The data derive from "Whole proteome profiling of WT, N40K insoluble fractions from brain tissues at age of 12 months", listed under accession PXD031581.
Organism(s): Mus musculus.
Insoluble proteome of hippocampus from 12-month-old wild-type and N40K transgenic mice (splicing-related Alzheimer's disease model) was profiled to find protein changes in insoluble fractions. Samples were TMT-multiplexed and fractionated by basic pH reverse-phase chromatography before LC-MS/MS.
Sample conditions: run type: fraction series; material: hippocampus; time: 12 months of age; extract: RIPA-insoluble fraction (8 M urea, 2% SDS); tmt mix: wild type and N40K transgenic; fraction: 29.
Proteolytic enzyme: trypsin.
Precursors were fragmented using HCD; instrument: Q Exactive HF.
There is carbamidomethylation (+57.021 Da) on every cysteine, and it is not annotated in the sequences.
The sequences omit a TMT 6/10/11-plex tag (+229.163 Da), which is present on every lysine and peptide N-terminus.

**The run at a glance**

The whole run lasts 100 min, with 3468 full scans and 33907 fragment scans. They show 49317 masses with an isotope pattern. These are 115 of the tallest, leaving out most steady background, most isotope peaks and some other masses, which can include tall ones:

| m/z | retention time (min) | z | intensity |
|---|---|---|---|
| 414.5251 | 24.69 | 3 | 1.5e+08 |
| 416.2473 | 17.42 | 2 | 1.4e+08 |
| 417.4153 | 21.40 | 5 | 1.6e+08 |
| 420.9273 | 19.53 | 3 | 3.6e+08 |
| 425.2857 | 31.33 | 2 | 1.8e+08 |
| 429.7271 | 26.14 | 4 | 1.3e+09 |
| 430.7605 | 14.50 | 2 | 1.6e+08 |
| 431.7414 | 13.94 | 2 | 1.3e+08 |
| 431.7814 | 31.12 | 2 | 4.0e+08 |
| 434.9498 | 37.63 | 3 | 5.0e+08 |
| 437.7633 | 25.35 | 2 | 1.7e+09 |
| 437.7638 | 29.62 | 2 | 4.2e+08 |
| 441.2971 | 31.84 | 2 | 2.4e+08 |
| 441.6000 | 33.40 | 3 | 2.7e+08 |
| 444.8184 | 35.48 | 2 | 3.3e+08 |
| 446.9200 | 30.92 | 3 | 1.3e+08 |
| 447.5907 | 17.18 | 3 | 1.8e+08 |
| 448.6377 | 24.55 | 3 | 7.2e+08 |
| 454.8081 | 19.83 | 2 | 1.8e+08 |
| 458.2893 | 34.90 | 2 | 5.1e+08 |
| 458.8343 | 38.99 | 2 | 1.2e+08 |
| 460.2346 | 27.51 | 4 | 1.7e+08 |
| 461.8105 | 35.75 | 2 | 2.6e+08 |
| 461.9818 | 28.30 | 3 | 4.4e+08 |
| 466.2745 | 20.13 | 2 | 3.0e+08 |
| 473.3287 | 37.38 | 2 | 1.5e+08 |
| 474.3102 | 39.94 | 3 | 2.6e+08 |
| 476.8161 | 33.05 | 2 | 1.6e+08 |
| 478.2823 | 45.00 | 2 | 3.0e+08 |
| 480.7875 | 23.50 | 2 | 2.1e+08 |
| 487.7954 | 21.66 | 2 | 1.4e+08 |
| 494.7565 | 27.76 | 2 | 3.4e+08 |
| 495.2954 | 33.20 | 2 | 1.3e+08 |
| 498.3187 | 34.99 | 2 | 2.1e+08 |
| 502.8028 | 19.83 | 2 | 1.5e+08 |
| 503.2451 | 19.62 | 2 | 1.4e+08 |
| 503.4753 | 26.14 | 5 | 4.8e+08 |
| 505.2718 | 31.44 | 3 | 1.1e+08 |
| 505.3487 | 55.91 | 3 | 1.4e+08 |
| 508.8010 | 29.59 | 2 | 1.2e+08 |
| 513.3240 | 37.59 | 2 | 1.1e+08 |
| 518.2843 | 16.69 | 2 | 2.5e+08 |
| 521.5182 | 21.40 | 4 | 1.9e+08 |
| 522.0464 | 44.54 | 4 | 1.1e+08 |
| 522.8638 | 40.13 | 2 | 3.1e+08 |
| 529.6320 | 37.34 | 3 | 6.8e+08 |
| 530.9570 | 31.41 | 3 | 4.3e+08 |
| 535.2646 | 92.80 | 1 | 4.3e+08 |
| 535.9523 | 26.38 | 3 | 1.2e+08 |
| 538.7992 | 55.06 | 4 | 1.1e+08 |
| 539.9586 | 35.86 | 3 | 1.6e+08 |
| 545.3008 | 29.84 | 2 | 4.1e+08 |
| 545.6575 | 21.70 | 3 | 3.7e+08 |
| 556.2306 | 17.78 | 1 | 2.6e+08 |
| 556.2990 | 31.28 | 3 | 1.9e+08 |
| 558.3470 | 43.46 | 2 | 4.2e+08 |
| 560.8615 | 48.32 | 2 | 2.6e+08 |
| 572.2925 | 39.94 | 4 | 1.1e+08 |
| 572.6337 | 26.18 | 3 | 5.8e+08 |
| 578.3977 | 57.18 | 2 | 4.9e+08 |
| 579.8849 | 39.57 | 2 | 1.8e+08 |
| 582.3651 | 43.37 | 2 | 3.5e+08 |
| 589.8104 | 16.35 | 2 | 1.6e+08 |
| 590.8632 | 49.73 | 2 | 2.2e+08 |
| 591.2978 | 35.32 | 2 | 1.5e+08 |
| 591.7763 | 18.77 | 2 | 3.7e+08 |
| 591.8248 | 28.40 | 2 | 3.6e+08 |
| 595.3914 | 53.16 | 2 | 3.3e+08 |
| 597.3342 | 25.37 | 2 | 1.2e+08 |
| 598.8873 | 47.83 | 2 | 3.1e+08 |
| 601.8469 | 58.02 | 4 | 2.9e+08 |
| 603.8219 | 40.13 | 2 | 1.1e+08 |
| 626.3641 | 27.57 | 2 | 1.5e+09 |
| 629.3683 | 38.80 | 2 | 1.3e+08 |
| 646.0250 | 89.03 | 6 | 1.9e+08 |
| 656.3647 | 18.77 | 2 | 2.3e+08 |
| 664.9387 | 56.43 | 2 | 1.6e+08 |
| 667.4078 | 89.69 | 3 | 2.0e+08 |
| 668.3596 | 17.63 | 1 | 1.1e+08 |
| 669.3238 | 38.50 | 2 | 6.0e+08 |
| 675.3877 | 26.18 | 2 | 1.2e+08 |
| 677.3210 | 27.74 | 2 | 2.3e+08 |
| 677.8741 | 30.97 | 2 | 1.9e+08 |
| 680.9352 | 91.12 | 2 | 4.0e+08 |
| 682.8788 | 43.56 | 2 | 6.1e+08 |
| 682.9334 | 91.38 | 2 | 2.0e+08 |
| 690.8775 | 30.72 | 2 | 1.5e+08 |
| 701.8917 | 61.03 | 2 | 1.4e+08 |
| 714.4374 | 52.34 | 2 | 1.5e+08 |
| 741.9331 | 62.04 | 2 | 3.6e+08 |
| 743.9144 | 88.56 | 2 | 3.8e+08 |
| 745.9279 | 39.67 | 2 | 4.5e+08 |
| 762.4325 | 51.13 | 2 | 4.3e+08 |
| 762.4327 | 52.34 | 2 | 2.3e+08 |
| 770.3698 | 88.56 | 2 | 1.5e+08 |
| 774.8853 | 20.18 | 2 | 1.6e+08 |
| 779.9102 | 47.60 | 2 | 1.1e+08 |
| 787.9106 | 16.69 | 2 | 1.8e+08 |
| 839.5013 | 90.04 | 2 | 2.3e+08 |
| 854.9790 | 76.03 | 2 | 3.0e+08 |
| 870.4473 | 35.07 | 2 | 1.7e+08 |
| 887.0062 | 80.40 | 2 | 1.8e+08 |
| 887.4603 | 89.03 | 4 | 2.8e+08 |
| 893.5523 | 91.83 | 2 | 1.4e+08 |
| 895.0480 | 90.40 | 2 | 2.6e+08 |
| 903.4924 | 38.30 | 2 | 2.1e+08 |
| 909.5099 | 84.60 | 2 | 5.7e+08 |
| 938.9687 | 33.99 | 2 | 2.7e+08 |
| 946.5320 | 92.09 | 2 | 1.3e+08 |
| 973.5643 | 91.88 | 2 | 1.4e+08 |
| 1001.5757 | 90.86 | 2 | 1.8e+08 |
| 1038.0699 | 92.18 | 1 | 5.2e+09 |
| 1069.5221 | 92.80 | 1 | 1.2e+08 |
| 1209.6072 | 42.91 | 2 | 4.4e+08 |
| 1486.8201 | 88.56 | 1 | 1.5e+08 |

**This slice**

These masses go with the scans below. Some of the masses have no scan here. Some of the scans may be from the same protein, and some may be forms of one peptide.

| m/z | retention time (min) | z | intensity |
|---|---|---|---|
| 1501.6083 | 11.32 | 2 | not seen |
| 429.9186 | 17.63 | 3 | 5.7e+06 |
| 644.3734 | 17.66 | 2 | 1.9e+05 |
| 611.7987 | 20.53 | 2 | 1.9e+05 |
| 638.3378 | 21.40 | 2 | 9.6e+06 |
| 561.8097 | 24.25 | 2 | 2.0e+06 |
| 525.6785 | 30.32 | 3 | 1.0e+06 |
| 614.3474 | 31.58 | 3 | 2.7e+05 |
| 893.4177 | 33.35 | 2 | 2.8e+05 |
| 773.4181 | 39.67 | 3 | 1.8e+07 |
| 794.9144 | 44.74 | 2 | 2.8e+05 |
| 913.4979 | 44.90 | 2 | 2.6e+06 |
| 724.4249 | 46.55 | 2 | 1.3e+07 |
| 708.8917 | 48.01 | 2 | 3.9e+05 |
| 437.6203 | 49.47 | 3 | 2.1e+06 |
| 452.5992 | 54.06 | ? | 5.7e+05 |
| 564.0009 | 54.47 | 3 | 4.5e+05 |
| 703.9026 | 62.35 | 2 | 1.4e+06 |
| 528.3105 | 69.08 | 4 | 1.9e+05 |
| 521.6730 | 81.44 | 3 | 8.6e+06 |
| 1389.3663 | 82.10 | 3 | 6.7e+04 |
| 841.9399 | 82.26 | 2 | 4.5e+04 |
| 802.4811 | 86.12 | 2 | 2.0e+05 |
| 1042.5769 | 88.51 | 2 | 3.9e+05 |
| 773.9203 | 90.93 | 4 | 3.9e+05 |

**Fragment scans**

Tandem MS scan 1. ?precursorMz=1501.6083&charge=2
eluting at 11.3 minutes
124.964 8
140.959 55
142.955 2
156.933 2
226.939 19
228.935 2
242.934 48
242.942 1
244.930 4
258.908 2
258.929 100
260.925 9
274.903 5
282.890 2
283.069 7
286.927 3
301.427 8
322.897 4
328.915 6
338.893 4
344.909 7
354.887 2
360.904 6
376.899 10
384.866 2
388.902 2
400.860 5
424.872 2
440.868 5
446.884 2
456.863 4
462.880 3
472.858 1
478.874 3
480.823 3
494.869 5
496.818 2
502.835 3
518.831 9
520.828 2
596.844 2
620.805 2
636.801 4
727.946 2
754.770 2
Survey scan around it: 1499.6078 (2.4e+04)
Assignment: not identified

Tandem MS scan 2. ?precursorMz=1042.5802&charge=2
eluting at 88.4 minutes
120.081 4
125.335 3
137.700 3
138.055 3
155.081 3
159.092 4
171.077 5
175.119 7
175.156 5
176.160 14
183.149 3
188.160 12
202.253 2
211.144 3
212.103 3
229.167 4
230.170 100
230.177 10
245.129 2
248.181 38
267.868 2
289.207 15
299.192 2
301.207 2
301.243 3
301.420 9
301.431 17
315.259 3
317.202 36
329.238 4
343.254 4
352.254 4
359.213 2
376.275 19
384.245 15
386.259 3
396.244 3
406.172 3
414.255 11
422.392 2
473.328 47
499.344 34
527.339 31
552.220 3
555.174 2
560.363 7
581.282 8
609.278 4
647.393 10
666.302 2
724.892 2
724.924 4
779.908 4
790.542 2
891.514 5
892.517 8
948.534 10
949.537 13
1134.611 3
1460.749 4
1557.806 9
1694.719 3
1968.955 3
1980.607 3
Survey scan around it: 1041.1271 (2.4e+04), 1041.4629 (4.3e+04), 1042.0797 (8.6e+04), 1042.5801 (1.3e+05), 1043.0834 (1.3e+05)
Assignment: SPLPPGGNWGPFSSPK as its M+1 isotope
Probability correct: 98%
Peak identities:
230.170	whole tag
473.328	y2
317.202	b1
499.344	a3
527.339	b3
376.275	y1
289.207	a1
949.537	b8
414.255	b2
948.534	y7
647.393	y4
892.517	y6 iso1
560.363	y3
891.514	y6
159.092	imm. W
609.278	int PPGGNW
120.081	imm. F
211.144	int PL
386.259	a2
1134.611	y8
183.149	int PL-CO
396.244	b2-H2O
212.103	int PGG
155.081	int PG
245.129	int PF

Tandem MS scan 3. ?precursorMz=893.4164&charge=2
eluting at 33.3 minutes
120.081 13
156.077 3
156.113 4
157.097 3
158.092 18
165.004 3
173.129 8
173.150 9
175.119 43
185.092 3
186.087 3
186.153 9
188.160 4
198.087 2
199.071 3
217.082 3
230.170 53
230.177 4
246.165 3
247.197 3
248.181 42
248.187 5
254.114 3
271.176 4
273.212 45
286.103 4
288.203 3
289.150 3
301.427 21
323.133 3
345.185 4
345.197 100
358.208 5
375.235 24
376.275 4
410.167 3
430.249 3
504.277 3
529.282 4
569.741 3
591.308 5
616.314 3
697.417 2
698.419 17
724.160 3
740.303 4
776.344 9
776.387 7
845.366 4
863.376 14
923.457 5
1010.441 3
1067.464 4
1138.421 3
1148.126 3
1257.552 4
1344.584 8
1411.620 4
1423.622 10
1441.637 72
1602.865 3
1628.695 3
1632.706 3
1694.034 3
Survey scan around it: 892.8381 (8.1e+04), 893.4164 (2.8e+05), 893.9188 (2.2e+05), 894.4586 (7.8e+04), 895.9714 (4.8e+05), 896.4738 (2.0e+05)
Assignment: DPSSCSFGQSESLR
Probability correct: 99%
Peak identities:
345.197	b1
1441.637	y13
230.170	whole tag
175.119	y1
375.235	y3
158.092	y1-NH3
863.376	b6
120.081	imm. F
1423.622	y13-H2O
776.344	b5
1344.584	y12
776.387	y7
923.457	y8
358.208	y3-NH3
591.308	y5
271.176	y2-NH3
529.282	b3
1067.464	b8
845.366	b6-H2O
1257.552	y11
1010.441	b7
199.071	int SE-H2O
186.087	int GQ
504.277	y4
185.092	int PS
217.082	int SE
616.314	b4
288.203	y2
157.097	int PS-CO

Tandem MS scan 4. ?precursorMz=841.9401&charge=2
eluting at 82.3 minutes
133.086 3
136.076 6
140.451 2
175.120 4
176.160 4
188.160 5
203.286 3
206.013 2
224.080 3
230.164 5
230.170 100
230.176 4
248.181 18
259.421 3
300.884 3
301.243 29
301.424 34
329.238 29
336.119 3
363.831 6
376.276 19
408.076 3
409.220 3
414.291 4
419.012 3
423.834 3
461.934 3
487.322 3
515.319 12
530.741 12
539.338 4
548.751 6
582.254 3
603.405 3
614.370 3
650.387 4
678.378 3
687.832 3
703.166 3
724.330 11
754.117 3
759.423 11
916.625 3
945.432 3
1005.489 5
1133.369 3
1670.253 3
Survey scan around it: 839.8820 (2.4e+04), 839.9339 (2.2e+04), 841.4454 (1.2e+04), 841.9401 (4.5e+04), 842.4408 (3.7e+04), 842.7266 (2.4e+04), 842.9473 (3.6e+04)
Assignment: VWYMDGYYK
Probability correct: 99%
Peak identities:
230.170	whole tag
329.238	b1
301.243	a1
376.276	y1
515.319	b2
759.423	y4
136.076	imm. Y
1005.489	y6
539.338	y2
650.387	a3
336.119	int DGY
487.322	a2
678.378	b3

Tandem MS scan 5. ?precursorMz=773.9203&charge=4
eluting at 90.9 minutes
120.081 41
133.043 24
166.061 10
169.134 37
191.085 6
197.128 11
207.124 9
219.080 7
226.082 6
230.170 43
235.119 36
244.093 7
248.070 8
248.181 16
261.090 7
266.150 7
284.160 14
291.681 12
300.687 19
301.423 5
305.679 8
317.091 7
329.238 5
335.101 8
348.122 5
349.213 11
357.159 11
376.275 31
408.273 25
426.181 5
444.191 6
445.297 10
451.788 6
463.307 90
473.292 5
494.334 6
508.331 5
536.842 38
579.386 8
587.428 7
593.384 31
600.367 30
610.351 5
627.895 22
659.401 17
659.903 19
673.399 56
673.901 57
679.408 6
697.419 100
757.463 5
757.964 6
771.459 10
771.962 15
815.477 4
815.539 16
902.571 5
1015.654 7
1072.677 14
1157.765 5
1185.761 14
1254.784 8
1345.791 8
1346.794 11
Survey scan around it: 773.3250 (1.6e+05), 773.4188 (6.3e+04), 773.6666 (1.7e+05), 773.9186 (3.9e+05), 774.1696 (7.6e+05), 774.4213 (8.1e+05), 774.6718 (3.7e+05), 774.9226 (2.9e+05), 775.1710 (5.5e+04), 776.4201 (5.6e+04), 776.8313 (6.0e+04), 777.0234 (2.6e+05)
Assignment: KLDSLGLCPVSCSMEFIPHSK
Probability correct: 99%
Peak identities:
697.419	y4
463.307	y2
673.901	b8^2+ iso1
673.399	b8^2+
230.170	whole tag
120.081	imm. F
536.842	b6^2+
169.134	int PV-CO
235.119	int PH
593.384	b7^2+
376.275	y1
600.367	y3
408.273	b3^2+
133.043	imm. C(cam)
300.687	y3^2+
815.539	b3
771.962	b10^2+ iso1
1185.761	b7
1072.677	b6
284.160	int PVS
291.681	y3-H2O^2+
349.213	y4^2+
197.128	int PV
1346.794	b8 iso1
357.159	int CPV
771.459	b10^2+
445.297	y2-H2O
207.124	int PH-CO
1345.791	b8
248.070	int SC
335.101	int SCS
261.090	int ME
587.428	b1
317.091	int SCS-H2O
1015.654	b5
266.150	int PVS-H2O
219.080	int SM
451.788	b4^2+
191.085	int SM-CO
444.191	int CPVS
679.408	y4-H2O
508.331	b5^2+
348.122	int SME
902.571	b4
1157.765	a7

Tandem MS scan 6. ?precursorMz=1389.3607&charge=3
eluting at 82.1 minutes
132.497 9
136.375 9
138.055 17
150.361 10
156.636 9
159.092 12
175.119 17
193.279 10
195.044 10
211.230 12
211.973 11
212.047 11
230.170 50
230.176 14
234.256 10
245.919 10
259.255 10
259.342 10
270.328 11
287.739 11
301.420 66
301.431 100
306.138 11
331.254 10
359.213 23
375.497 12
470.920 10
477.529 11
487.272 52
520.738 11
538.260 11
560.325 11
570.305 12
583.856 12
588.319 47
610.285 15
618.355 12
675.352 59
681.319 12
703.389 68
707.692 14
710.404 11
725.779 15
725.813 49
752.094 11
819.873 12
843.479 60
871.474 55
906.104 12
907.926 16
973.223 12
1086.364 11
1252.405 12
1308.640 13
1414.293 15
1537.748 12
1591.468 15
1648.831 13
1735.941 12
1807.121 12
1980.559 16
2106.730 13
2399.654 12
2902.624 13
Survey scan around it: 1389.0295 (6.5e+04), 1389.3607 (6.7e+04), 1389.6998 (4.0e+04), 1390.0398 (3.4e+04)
Assignment: EQTSPVPPSAQEAPPPLESPRPPGPPATSGCDLAGTWR as its M+2 isotope
Probability correct: 55%
Peak identities:
703.389	y6
843.479	a6
675.352	b4
871.474	b6
487.272	b2
230.170	whole tag
588.319	b3
359.213	b1
175.119	y1
610.285	int PPSAQE
1648.831	b14
570.305	b3-H2O
159.092	imm. W
560.325	a3

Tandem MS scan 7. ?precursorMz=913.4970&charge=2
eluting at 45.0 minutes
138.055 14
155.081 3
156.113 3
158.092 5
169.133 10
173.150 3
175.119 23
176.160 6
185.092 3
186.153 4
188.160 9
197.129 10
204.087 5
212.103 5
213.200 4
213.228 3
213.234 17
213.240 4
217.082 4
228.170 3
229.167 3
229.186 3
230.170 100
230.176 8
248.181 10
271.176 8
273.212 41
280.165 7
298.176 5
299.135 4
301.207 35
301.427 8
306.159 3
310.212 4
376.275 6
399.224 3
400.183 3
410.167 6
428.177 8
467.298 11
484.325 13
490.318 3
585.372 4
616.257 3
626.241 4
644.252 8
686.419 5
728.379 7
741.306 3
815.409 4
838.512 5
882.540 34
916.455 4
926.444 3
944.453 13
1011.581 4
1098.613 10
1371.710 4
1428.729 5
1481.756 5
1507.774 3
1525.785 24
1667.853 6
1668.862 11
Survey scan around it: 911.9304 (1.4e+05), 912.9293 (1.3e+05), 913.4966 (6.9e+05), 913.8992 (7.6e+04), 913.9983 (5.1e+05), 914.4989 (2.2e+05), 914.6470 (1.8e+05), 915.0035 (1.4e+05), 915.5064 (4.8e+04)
Assignment: APGGSESEPVTTPVLR
Probability correct: 99%
Peak identities:
230.170	whole tag
273.212	a1
301.207	b1
882.540	y8
1525.785	y15
175.119	y1
944.453	b8
484.325	y4
467.298	y4-NH3
1098.613	y10
197.129	int PV
169.133	int PV-CO
271.176	y2-NH3
428.177	int PGGSE
280.165	int PVT-H2O
728.379	b6
298.176	int PVT
686.419	y6
1428.729	y14
158.092	y1-NH3
212.103	int PGG
815.409	b7
310.212	int PVL
1371.710	y13
217.082	int SE
1011.581	y9
916.455	a8
585.372	y5
299.135	int PGGS
399.224	int PVTT
155.081	int PG
1507.774	y15-H2O
926.444	b8-H2O

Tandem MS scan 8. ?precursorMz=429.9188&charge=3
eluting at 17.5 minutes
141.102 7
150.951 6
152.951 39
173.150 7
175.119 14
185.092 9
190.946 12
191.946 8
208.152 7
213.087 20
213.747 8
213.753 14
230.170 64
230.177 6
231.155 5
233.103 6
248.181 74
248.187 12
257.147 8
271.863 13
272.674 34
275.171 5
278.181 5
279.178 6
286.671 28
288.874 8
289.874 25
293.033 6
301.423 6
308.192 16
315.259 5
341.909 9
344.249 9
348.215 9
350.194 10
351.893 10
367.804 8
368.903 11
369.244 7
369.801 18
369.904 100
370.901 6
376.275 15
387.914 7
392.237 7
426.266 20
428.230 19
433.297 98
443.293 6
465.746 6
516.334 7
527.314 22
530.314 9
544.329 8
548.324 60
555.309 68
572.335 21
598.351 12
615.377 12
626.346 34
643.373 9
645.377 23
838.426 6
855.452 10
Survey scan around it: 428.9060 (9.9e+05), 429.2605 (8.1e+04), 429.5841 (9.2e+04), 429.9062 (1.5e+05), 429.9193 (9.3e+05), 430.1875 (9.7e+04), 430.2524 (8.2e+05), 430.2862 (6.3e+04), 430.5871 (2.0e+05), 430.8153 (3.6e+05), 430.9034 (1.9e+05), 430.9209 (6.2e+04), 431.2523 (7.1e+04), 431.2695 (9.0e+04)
Assignment: RGEAPDGK
Probability correct: 99%
Peak identities:
433.297	y2
555.309	b3-NH3
230.170	whole tag
548.324	y3
626.346	b4-NH3
286.671	b3^2+
645.377	y4
572.335	b3
426.266	b2-NH3
428.230	b6^2+
376.275	y1
615.377	a4
350.194	y5-NH3^2+
855.452	b6
530.314	y3-H2O
643.373	b4
443.293	b2
838.426	b6-NH3

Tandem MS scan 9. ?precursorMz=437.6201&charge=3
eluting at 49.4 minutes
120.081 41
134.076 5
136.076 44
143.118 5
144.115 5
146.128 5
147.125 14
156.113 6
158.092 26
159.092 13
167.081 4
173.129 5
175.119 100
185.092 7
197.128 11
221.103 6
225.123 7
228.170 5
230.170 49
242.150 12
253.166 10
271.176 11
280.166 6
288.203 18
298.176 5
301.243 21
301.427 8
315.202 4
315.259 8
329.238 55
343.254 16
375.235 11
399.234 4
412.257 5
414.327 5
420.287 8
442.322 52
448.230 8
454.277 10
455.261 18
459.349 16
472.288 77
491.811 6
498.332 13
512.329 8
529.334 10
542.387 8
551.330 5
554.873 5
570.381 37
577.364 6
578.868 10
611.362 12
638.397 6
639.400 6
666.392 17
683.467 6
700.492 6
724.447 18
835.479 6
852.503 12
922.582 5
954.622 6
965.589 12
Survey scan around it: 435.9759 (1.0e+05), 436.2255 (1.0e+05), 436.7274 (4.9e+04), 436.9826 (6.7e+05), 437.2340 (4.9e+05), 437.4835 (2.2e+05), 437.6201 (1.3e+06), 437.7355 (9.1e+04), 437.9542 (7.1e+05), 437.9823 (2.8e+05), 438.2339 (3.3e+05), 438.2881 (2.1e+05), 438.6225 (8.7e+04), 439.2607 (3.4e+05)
Assignment: VQLLRPLSR
Probability correct: 55%
Could also be: VLQLRPLSR, 25%; VQLLRPSLR, 20%
Peak identities for the leading candidate:
175.119	y1
472.288	y4
329.238	b1
230.170	whole tag
570.381	b3
158.092	y1-NH3
301.243	a1
724.447	y6-NH3
455.261	y4-NH3
242.150	int QL
965.589	y8-NH3
611.362	y5-NH3
375.235	y3
454.277	y4-H2O
542.387	a3
420.287	b5^2+
683.467	b4
491.811	y8^2+
280.166	int PLS-H2O
298.176	int PLS

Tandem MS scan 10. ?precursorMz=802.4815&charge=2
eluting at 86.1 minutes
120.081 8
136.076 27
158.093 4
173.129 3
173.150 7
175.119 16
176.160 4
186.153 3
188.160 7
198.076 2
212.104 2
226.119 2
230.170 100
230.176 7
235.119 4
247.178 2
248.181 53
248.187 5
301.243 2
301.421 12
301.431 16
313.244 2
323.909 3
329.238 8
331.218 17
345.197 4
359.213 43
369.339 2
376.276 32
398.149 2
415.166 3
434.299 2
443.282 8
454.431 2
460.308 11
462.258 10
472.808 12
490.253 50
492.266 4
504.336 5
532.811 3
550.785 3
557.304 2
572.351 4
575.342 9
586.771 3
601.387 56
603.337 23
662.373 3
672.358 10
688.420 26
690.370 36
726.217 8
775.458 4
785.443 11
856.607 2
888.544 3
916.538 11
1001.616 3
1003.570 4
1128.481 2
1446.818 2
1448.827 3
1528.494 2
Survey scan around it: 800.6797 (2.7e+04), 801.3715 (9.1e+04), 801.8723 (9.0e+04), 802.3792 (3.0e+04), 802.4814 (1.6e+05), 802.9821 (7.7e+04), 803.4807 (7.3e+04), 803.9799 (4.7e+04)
Assignment: EMISLLSPQK
Probability correct: 99%
Peak identities:
230.170	whole tag
601.387	y3
490.253	b2
359.213	b1
690.370	b4
376.276	y1
688.420	y4
603.337	b3
331.218	a1
916.538	b6
785.443	b5-H2O
672.358	b4-H2O
462.258	a2
575.342	a3
504.336	y2
1003.570	b7
662.373	a4
1001.616	y7
888.544	a6
226.119	int PQ

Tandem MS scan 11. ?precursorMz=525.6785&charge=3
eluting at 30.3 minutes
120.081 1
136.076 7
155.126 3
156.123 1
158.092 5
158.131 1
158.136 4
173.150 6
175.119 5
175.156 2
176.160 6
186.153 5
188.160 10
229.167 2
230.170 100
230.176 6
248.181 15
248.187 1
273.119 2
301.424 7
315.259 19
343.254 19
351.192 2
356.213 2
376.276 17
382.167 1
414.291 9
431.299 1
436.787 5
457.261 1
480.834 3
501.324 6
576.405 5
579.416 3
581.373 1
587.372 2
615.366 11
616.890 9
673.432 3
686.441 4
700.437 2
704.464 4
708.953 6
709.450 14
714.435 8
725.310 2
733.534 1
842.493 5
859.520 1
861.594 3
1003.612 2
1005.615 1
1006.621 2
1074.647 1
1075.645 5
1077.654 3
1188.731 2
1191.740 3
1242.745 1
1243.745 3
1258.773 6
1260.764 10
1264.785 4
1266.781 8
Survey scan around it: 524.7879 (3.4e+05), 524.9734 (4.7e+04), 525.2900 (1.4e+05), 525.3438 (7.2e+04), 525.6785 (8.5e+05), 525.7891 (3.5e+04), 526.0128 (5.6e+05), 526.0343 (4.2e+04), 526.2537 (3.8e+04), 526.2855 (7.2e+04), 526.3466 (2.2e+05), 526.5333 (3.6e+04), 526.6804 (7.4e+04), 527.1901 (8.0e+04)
Assignment: IASNVQKK
Probability correct: 99%
Peak identities:
230.170	whole tag
315.259	a1
343.254	b1
376.276	y1
615.366	b4
616.890	y7^2+
414.291	b2
714.435	b5
501.324	b3
842.493	b6
686.441	a5
480.834	y4^2+
861.594	y3
587.372	a4
273.119	int ASN
581.373	y6^2+
733.534	y2
431.299	y3^2+

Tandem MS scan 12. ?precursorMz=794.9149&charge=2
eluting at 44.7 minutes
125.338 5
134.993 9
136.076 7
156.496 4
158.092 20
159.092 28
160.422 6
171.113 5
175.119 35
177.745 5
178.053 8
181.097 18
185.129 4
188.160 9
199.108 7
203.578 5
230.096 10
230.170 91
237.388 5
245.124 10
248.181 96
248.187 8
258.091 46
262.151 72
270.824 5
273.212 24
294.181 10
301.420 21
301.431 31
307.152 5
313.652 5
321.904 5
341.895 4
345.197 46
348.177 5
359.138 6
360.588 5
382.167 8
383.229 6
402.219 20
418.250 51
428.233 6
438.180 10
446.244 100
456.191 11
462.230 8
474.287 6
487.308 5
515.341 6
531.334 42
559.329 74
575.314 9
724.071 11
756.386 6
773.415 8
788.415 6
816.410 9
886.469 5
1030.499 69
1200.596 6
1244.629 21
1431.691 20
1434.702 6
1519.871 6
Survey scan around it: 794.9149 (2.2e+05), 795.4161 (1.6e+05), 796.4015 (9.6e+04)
Assignment: DTIPCPTIAESR
Probability correct: 99%
Peak identities:
446.244	b2
230.170	whole tag
559.329	b3
262.151	y2
1030.499	y9
418.250	a2
345.197	b1
258.091	int PC
531.334	a3
175.119	y1
1244.629	y11
158.092	y1-NH3
181.097	int PT-H2O
456.191	int PCPT
230.096	int PC-CO
245.124	y2-NH3
575.314	y5
816.410	b5
462.230	y4
773.415	y7
199.108	int PT
383.229	int PTIA
428.233	b2-H2O
788.415	a5
359.138	int CPT
756.386	y7-NH3
171.113	int PT-CO
185.129	int IA

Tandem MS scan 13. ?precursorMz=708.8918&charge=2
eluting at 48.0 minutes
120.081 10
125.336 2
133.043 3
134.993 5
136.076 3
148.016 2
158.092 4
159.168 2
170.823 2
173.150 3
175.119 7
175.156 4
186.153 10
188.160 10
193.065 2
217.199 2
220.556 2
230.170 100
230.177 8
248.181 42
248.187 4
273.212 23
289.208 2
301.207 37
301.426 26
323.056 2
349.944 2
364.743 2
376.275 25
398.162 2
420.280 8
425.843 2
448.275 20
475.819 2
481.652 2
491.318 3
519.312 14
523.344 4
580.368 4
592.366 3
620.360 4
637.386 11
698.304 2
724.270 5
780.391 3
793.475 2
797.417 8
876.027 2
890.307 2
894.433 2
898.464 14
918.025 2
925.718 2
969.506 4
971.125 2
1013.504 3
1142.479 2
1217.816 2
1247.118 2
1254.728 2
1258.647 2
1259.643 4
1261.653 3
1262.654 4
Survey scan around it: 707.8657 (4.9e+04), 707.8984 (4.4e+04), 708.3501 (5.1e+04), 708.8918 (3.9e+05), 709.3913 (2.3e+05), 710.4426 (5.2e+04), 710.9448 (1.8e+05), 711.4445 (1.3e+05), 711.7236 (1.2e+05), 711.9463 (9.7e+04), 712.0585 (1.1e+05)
Assignment: AFATCGGFK
Probability correct: 99%
Peak identities:
230.170	whole tag
301.207	b1
376.275	y1
273.212	a1
448.275	b2
519.312	b3
898.464	y6
637.386	y4
120.081	imm. F
797.417	y5
420.280	a2
620.360	b4
523.344	y2
580.368	y3
969.506	y7
491.318	a3
133.043	imm. C(cam)
780.391	b5
592.366	a4
894.433	b7

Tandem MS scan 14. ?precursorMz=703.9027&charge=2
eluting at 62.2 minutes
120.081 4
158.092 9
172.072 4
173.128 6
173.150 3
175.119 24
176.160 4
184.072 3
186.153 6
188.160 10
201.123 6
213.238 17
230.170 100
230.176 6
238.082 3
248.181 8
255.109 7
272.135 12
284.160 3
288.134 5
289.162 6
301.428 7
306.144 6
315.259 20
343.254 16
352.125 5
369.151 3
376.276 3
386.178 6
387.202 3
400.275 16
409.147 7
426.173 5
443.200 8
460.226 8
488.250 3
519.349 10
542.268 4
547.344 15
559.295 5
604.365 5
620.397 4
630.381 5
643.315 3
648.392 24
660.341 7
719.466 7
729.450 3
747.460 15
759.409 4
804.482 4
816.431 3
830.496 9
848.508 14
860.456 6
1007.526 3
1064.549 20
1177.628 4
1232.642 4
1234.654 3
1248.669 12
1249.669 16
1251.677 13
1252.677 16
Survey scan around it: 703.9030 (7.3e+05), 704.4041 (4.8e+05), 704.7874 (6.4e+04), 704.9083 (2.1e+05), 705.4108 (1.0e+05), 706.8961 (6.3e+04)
Assignment: LGFTVTVGNNR
Probability correct: 99%
Peak identities:
230.170	whole tag
175.119	y1
648.392	b4
315.259	a1
1064.549	y10
343.254	b1
400.275	b2
747.460	b5
547.344	b3
848.508	b6
272.135	y2-NH3
519.349	a3
830.496	b6-H2O
158.092	y1-NH3
443.200	y4-NH3
460.226	y4
719.466	a5
660.341	y6
306.144	int GFT
201.123	int TV
173.128	int TV-CO
386.178	y3-NH3
289.162	y2
860.456	y8
559.295	y5
630.381	b4-H2O
288.134	int GFT-H2O
759.409	y7
620.397	a4
120.081	imm. F
172.072	int GN
542.268	y5-NH3
729.450	b5-H2O
1007.526	y9
643.315	y6-NH3

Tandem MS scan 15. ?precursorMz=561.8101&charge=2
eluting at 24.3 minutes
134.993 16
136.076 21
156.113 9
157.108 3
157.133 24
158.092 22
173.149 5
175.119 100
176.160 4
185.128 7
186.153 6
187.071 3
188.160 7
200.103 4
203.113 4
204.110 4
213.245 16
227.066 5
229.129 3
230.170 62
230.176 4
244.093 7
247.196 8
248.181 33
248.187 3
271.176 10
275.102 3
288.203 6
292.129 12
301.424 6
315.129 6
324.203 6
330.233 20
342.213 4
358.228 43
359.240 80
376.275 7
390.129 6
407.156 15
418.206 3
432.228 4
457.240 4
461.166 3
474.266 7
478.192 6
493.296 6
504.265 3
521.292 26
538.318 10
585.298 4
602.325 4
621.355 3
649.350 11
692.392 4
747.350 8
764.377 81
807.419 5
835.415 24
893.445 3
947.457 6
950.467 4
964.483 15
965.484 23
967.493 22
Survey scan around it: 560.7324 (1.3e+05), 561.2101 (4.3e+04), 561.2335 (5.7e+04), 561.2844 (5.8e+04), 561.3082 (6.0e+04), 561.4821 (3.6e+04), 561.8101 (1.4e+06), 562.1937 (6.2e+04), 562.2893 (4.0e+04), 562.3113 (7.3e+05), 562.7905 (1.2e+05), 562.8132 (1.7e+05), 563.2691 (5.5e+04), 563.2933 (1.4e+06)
Assignment: QYQDAIR
Probability correct: 99%
Peak identities:
175.119	y1
764.377	b4
359.240	y3
230.170	whole tag
358.228	b1
521.292	b2
835.415	b5
157.133	int AI-CO
158.092	y1-NH3
136.076	imm. Y
330.233	a1
407.156	int YQD
292.129	int YQ
649.350	b3
271.176	y2-NH3
747.350	b4-NH3
185.128	int AI
244.093	int QD
474.266	y4
315.129	int QDA
493.296	a2
288.203	y2
478.192	int YQDA
807.419	a5
457.240	y4-NH3
342.213	y3-NH3
585.298	y5-NH3
602.325	y5
504.265	b2-NH3
187.071	int DA
157.108	y1-H2O
621.355	a3

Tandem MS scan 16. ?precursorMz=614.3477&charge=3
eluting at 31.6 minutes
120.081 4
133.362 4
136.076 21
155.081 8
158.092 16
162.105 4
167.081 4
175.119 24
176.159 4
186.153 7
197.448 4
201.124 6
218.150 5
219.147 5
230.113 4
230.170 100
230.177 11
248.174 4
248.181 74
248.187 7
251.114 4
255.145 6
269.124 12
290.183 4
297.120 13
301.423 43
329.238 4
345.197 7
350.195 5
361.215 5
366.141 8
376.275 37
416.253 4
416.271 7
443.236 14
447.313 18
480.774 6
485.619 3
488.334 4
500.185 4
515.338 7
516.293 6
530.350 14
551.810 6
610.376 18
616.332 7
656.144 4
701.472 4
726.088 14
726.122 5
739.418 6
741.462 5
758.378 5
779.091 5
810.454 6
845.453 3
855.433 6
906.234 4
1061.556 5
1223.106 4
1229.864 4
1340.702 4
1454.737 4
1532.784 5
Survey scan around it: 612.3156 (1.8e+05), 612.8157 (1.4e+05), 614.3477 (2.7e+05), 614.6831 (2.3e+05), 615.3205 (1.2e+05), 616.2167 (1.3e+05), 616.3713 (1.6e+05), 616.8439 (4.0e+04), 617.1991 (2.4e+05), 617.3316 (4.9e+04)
Assignment: N(deam)KEEAAEYAK
Probability correct: 98%
Peak identities:
230.170	whole tag
376.275	y1
136.076	imm. Y
610.376	y3
447.313	y2
616.332	b7^2+
345.197	b1
739.418	y4
810.454	y5
480.774	b4^2+
551.810	b6^2+
516.293	b5^2+
416.253	b3^2+

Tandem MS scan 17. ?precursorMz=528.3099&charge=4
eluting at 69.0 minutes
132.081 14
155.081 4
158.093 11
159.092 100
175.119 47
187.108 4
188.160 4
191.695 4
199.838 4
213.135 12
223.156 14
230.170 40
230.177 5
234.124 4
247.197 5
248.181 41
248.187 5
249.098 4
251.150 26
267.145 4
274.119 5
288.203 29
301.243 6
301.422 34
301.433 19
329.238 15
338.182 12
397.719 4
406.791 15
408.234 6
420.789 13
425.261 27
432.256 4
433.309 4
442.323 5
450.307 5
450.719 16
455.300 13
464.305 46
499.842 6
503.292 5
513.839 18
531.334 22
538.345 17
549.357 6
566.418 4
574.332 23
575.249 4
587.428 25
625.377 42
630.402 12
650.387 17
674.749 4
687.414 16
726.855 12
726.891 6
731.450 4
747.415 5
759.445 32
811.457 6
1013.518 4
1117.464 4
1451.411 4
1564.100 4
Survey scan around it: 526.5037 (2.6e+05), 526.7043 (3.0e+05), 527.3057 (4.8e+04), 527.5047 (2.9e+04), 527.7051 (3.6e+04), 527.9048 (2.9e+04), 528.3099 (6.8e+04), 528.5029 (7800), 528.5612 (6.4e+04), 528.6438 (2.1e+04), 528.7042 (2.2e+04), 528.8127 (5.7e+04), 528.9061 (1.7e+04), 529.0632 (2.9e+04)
Assignment: KPGVSVASDWSIHLR
Probability correct: 99%
Peak identities:
159.092	imm. W
175.119	y1
464.305	b5^2+
625.377	y5
230.170	whole tag
288.203	y2
425.261	y3
251.150	int IH
587.428	b1
513.839	b6^2+
538.345	y4
650.387	b9^2+
223.156	int IH-CO
420.789	b4^2+
455.300	b5-H2O^2+
213.135	y3^2+
338.182	int SIH
158.093	y1-NH3
408.234	y3-NH3
811.457	y6
549.357	b7^2+
274.119	int WS
1013.518	y8
397.719	y6-NH3^2+
187.108	int VS
155.081	int PG

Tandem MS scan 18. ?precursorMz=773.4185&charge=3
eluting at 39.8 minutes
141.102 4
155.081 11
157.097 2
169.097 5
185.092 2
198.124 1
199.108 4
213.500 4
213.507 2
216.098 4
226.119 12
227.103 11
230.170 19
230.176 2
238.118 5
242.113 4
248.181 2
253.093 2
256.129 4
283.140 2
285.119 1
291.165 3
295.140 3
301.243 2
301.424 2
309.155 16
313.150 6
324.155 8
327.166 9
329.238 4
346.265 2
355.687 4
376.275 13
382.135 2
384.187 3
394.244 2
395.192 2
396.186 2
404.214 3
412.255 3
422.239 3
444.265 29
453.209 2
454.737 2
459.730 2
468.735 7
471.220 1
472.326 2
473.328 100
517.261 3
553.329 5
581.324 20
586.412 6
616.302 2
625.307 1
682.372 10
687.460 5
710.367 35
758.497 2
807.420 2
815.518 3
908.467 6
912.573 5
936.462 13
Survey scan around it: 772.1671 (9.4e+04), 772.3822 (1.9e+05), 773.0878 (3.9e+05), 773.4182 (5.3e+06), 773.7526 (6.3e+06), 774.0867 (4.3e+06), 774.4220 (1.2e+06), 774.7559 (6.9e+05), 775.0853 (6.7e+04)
Assignment: VN(deam)HEPEPASGASPGATIPK
Probability correct: 99%
Peak identities:
473.328	y2
710.367	b4
444.265	b2
581.324	b3
230.170	whole tag
936.462	b6
376.275	y1
226.119	int PGA
155.081	int PG
227.103	int EP
682.372	a4
327.166	int PGAT
324.155	int PEP
468.735	b6^2+
313.150	int PASG
908.467	a6
586.412	y3
238.118	int PAS-H2O
553.329	a3
687.460	y4
912.573	y7
169.097	int PA
329.238	b1
256.129	int PAS
355.687	b4^2+
199.108	int EP-CO
141.102	int PA-CO
242.113	int SPG
216.098	int ASG
404.214	b5^2+
291.165	b3^2+
815.518	y6
517.261	b7^2+
384.187	int PASGA
807.420	b5
758.497	y5
301.243	a1
157.097	int SP-CO
185.092	int SP
253.093	int N(deam)H
382.135	int N(deam)HE
395.192	int PEPA
459.730	b6-H2O^2+
471.220	int PASGAS

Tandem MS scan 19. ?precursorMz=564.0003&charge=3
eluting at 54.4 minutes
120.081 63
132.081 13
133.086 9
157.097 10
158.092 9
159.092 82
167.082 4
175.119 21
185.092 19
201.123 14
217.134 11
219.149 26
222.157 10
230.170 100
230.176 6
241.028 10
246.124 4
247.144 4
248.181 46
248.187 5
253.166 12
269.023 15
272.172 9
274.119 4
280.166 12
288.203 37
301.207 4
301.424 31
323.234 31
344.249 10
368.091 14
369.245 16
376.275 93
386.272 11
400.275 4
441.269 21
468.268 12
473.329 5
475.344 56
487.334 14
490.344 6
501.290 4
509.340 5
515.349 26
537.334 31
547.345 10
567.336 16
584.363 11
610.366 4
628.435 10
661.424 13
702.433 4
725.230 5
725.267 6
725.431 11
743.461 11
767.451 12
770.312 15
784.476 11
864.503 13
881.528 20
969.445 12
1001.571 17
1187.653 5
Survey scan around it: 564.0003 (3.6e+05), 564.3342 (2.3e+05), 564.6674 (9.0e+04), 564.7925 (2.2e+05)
Assignment: RPAPFGSSWVK
Probability correct: 90%
Peak identities:
230.170	whole tag
376.275	y1
159.092	imm. W
120.081	imm. F
475.344	y2
537.334	b3-NH3
661.424	y3
386.272	b1

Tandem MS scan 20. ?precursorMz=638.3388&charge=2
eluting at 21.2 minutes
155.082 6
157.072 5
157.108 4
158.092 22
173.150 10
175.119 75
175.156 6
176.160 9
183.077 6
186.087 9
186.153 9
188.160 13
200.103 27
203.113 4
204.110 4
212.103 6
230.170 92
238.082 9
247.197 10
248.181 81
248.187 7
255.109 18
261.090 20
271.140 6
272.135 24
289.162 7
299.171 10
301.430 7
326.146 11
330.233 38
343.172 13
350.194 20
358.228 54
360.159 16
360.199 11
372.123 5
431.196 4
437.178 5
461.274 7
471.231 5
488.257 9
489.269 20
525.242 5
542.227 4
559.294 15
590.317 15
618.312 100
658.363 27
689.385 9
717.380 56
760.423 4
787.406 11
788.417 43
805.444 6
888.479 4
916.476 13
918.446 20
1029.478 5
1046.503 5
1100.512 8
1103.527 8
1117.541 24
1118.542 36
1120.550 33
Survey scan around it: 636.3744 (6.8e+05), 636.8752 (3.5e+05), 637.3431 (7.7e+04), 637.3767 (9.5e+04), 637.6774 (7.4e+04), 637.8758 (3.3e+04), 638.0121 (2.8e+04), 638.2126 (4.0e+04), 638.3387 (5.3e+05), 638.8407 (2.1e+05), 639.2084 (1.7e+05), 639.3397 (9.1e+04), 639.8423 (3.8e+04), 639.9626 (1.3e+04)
Assignment: QMEVAQANR
Probability correct: 99%
Peak identities:
618.312	b3
230.170	whole tag
175.119	y1
717.380	b4
358.228	b1
788.417	b5
330.233	a1
658.363	y6
200.103	int AQ
272.135	y2-NH3
158.092	y1-NH3
261.090	int ME
489.269	b2
918.446	y8
360.159	int MEV
590.317	a3
559.294	y5
916.476	b6
343.172	y3-NH3
787.406	y7
360.199	y3
299.171	int VAQ
689.385	a4
186.087	int AN
488.257	y4
289.162	y2
461.274	a2
271.140	int AQA
471.231	y4-NH3
760.423	a5
431.196	int MEVA
888.479	a6
157.108	y1-H2O

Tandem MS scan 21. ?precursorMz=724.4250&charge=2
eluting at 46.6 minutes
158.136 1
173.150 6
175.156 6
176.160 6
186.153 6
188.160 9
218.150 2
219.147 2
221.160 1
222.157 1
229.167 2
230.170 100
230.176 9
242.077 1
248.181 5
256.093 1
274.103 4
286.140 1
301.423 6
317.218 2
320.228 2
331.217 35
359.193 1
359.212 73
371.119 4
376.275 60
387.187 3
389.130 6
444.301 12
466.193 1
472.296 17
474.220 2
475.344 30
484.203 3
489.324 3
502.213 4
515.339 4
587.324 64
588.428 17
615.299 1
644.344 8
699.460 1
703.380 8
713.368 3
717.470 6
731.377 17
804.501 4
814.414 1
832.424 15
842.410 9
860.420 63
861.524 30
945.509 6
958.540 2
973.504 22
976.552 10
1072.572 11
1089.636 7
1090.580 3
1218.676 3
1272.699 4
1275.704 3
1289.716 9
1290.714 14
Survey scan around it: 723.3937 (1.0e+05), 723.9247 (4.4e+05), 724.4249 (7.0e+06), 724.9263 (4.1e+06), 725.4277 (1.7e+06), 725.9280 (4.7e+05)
Assignment: EIDGSEIVK
Probability correct: 99%
Peak identities:
230.170	whole tag
359.212	b1
587.324	b3
860.420	b6
376.275	y1
331.217	a1
861.524	y6
475.344	y2
973.504	b7
472.296	b2
588.428	y3
731.377	b5
832.424	a6
444.301	a2
1072.572	b8
976.552	y7
842.410	b6-H2O
644.344	b4
703.380	a5
1089.636	y8
717.470	y4
945.509	a7
389.130	int DGSE
804.501	y5
274.103	int GSE
387.187	int GSEI
713.368	b5-H2O
958.540	y7-H2O
256.093	int GSE-H2O
286.140	int IDG
699.460	y4-H2O

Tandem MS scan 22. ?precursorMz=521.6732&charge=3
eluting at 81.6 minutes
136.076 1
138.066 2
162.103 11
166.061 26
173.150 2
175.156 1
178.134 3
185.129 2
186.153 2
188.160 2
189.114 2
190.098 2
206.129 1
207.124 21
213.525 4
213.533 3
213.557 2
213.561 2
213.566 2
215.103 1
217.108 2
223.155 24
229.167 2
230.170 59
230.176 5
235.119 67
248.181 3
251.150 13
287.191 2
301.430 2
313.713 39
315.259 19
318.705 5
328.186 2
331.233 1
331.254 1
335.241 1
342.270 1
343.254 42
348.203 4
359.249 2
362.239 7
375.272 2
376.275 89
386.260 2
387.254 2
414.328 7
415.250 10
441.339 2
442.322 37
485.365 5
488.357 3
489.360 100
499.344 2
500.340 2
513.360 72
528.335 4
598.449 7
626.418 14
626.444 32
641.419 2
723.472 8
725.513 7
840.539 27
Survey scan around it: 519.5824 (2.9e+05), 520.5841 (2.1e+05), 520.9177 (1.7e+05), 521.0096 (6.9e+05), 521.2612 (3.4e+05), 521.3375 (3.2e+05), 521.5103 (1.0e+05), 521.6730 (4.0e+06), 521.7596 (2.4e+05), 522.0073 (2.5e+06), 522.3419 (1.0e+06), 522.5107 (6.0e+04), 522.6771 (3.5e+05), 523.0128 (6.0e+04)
Assignment: LVAIVDPHIK
Probability correct: 99%
Peak identities:
489.360	y2
376.275	y1
513.360	b3
235.119	int PH
230.170	whole tag
343.254	b1
313.713	y3^2+
442.322	b2
626.444	b4
840.539	b6
223.155	int HI-CO
207.124	int PH-CO
315.259	a1
626.418	y3
251.150	int HI
723.472	y4
598.449	a4
414.328	a2
362.239	y4^2+
725.513	b5
485.365	a3
348.203	int PHI
359.249	y1-NH3
328.186	int IVD
185.129	int AI
215.103	int VD

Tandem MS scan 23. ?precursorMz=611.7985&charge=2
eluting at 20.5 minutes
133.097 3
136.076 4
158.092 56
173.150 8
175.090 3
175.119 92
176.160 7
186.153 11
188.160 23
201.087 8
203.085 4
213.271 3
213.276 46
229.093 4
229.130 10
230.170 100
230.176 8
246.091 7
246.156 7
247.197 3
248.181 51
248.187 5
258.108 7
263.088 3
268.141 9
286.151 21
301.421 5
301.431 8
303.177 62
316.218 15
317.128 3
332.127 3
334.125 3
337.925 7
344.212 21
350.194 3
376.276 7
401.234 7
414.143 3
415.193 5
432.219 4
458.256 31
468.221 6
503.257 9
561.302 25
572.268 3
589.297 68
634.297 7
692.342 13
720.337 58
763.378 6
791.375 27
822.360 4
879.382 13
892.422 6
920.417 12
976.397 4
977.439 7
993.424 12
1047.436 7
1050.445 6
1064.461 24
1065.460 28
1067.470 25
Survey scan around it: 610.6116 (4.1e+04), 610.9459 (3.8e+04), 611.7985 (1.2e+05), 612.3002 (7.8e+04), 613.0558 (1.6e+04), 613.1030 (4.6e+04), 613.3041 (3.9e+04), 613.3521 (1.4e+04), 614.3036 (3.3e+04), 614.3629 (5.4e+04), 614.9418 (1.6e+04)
Assignment: NGGMMAEGAR
Probability correct: 99%
Peak identities:
230.170	whole tag
175.119	y1
589.297	b4
303.177	y3
720.337	b5
158.092	y1-NH3
458.256	b3
791.375	b6
561.302	a4
344.212	b1
286.151	y3-NH3
316.218	a1
692.342	a5
879.382	y9
920.417	b7
229.130	y2-NH3
503.257	y5
201.087	int AE
246.156	y2
977.439	b8
246.091	int GGM
401.234	b2
634.297	y6
258.108	int AEG
763.378	a6
892.422	a7
415.193	y4-NH3
432.219	y4
822.360	y8
203.085	int MA
572.268	b4-NH3
332.127	int MAE
334.125	int MMA
263.088	int MM
175.090	int MA-CO

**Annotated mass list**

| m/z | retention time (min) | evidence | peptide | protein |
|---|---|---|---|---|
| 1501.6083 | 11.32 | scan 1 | unassigned | - |
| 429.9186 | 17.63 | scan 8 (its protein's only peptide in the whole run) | RGEAPDGK | Rftn2 (rests on one peptide) |
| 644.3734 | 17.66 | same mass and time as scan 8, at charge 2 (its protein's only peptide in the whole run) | RGEAPDGK | Rftn2 (rests on one peptide) |
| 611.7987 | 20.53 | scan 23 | NGGMMAEGAR | Taco1 |
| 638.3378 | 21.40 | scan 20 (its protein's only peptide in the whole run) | QMEVAQANR | Dctn1 (rests on one peptide) |
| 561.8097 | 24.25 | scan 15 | QYQDAIR | Ganab (or a close relative) |
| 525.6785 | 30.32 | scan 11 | IASNVQKK | Bin1 |
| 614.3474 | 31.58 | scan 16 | N(deam)KEEAAEYAK | Rps6 |
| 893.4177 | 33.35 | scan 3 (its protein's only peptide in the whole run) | DPSSCSFGQSESLR | Rbm12b1 (or a close relative) (rests on one peptide) |
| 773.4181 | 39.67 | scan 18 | VN(deam)HEPEPASGASPGATIPK | Bin1 |
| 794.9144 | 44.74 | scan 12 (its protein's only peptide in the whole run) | DTIPCPTIAESR | Rspo2 (rests on one peptide) |
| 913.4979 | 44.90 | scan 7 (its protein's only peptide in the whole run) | APGGSESEPVTTPVLR | Jph4 (rests on one peptide) |
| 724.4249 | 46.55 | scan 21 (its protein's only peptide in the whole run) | EIDGSEIVK | Dock4 (rests on one peptide) |
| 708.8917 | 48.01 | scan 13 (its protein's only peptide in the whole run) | AFATCGGFK | Sypl1 (rests on one peptide) |
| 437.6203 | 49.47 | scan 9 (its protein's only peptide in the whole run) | VQLLRPLSR (uncertain) | Chpf, if the peptide is right (rests on one peptide) |
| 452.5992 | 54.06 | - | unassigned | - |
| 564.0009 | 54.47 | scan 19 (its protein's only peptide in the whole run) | RPAPFGSSWVK | Arhgap10 (rests on one peptide) |
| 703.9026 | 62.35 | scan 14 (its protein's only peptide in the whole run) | LGFTVTVGNNR | Tpp2 (rests on one peptide) |
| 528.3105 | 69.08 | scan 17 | KPGVSVASDWSIHLR | Ganab |
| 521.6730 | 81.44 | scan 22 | LVAIVDPHIK | Ganab |
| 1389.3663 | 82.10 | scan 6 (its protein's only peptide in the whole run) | EQTSPVPPSAQEAPPPLESPRPPGPPATSGCDLAGTWR as its M+2 isotope (uncertain) | Dclk2, if the peptide is right (rests on one peptide) |
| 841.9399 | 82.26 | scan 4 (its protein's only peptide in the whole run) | VWYMDGYYK | Olfm2 (rests on one peptide) |
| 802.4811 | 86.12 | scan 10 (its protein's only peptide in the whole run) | EMISLLSPQK | Ssx2ip (rests on one peptide) |
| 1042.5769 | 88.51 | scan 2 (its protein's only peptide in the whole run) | SPLPPGGNWGPFSSPK as its M+1 isotope | Jph4 (rests on one peptide) |
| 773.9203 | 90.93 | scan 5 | KLDSLGLCPVSCSMEFIPHSK | Taco1 |

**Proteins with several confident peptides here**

- Scans 2 and 7: 2 peptides of Junctophilin-4 (Jph4, Q80WT0). These scans cover residues 478-493 and 558-573 of its 628 residues.
- Scans 5 and 23: 2 peptides of Translational activator of cytochrome c oxidase 1 (Taco1, Q8K0Z7). These scans cover residues 168-177 and 242-262 of its 294 residues.
- Scans 11 and 18: 2 peptides of Myc box-dependent-interacting protein 1 (Bin1, O08539). These scans cover residues 14-21 and 313-331 of its 588 residues.
- Scans 15, 17 and 22: 3 peptides of Neutral alpha-glucosidase AB (Ganab, Q8BHN3). These scans cover residues 463-472, 692-698 and 930-944 of its 944 residues. 1 of the peptides could also come from a close relative.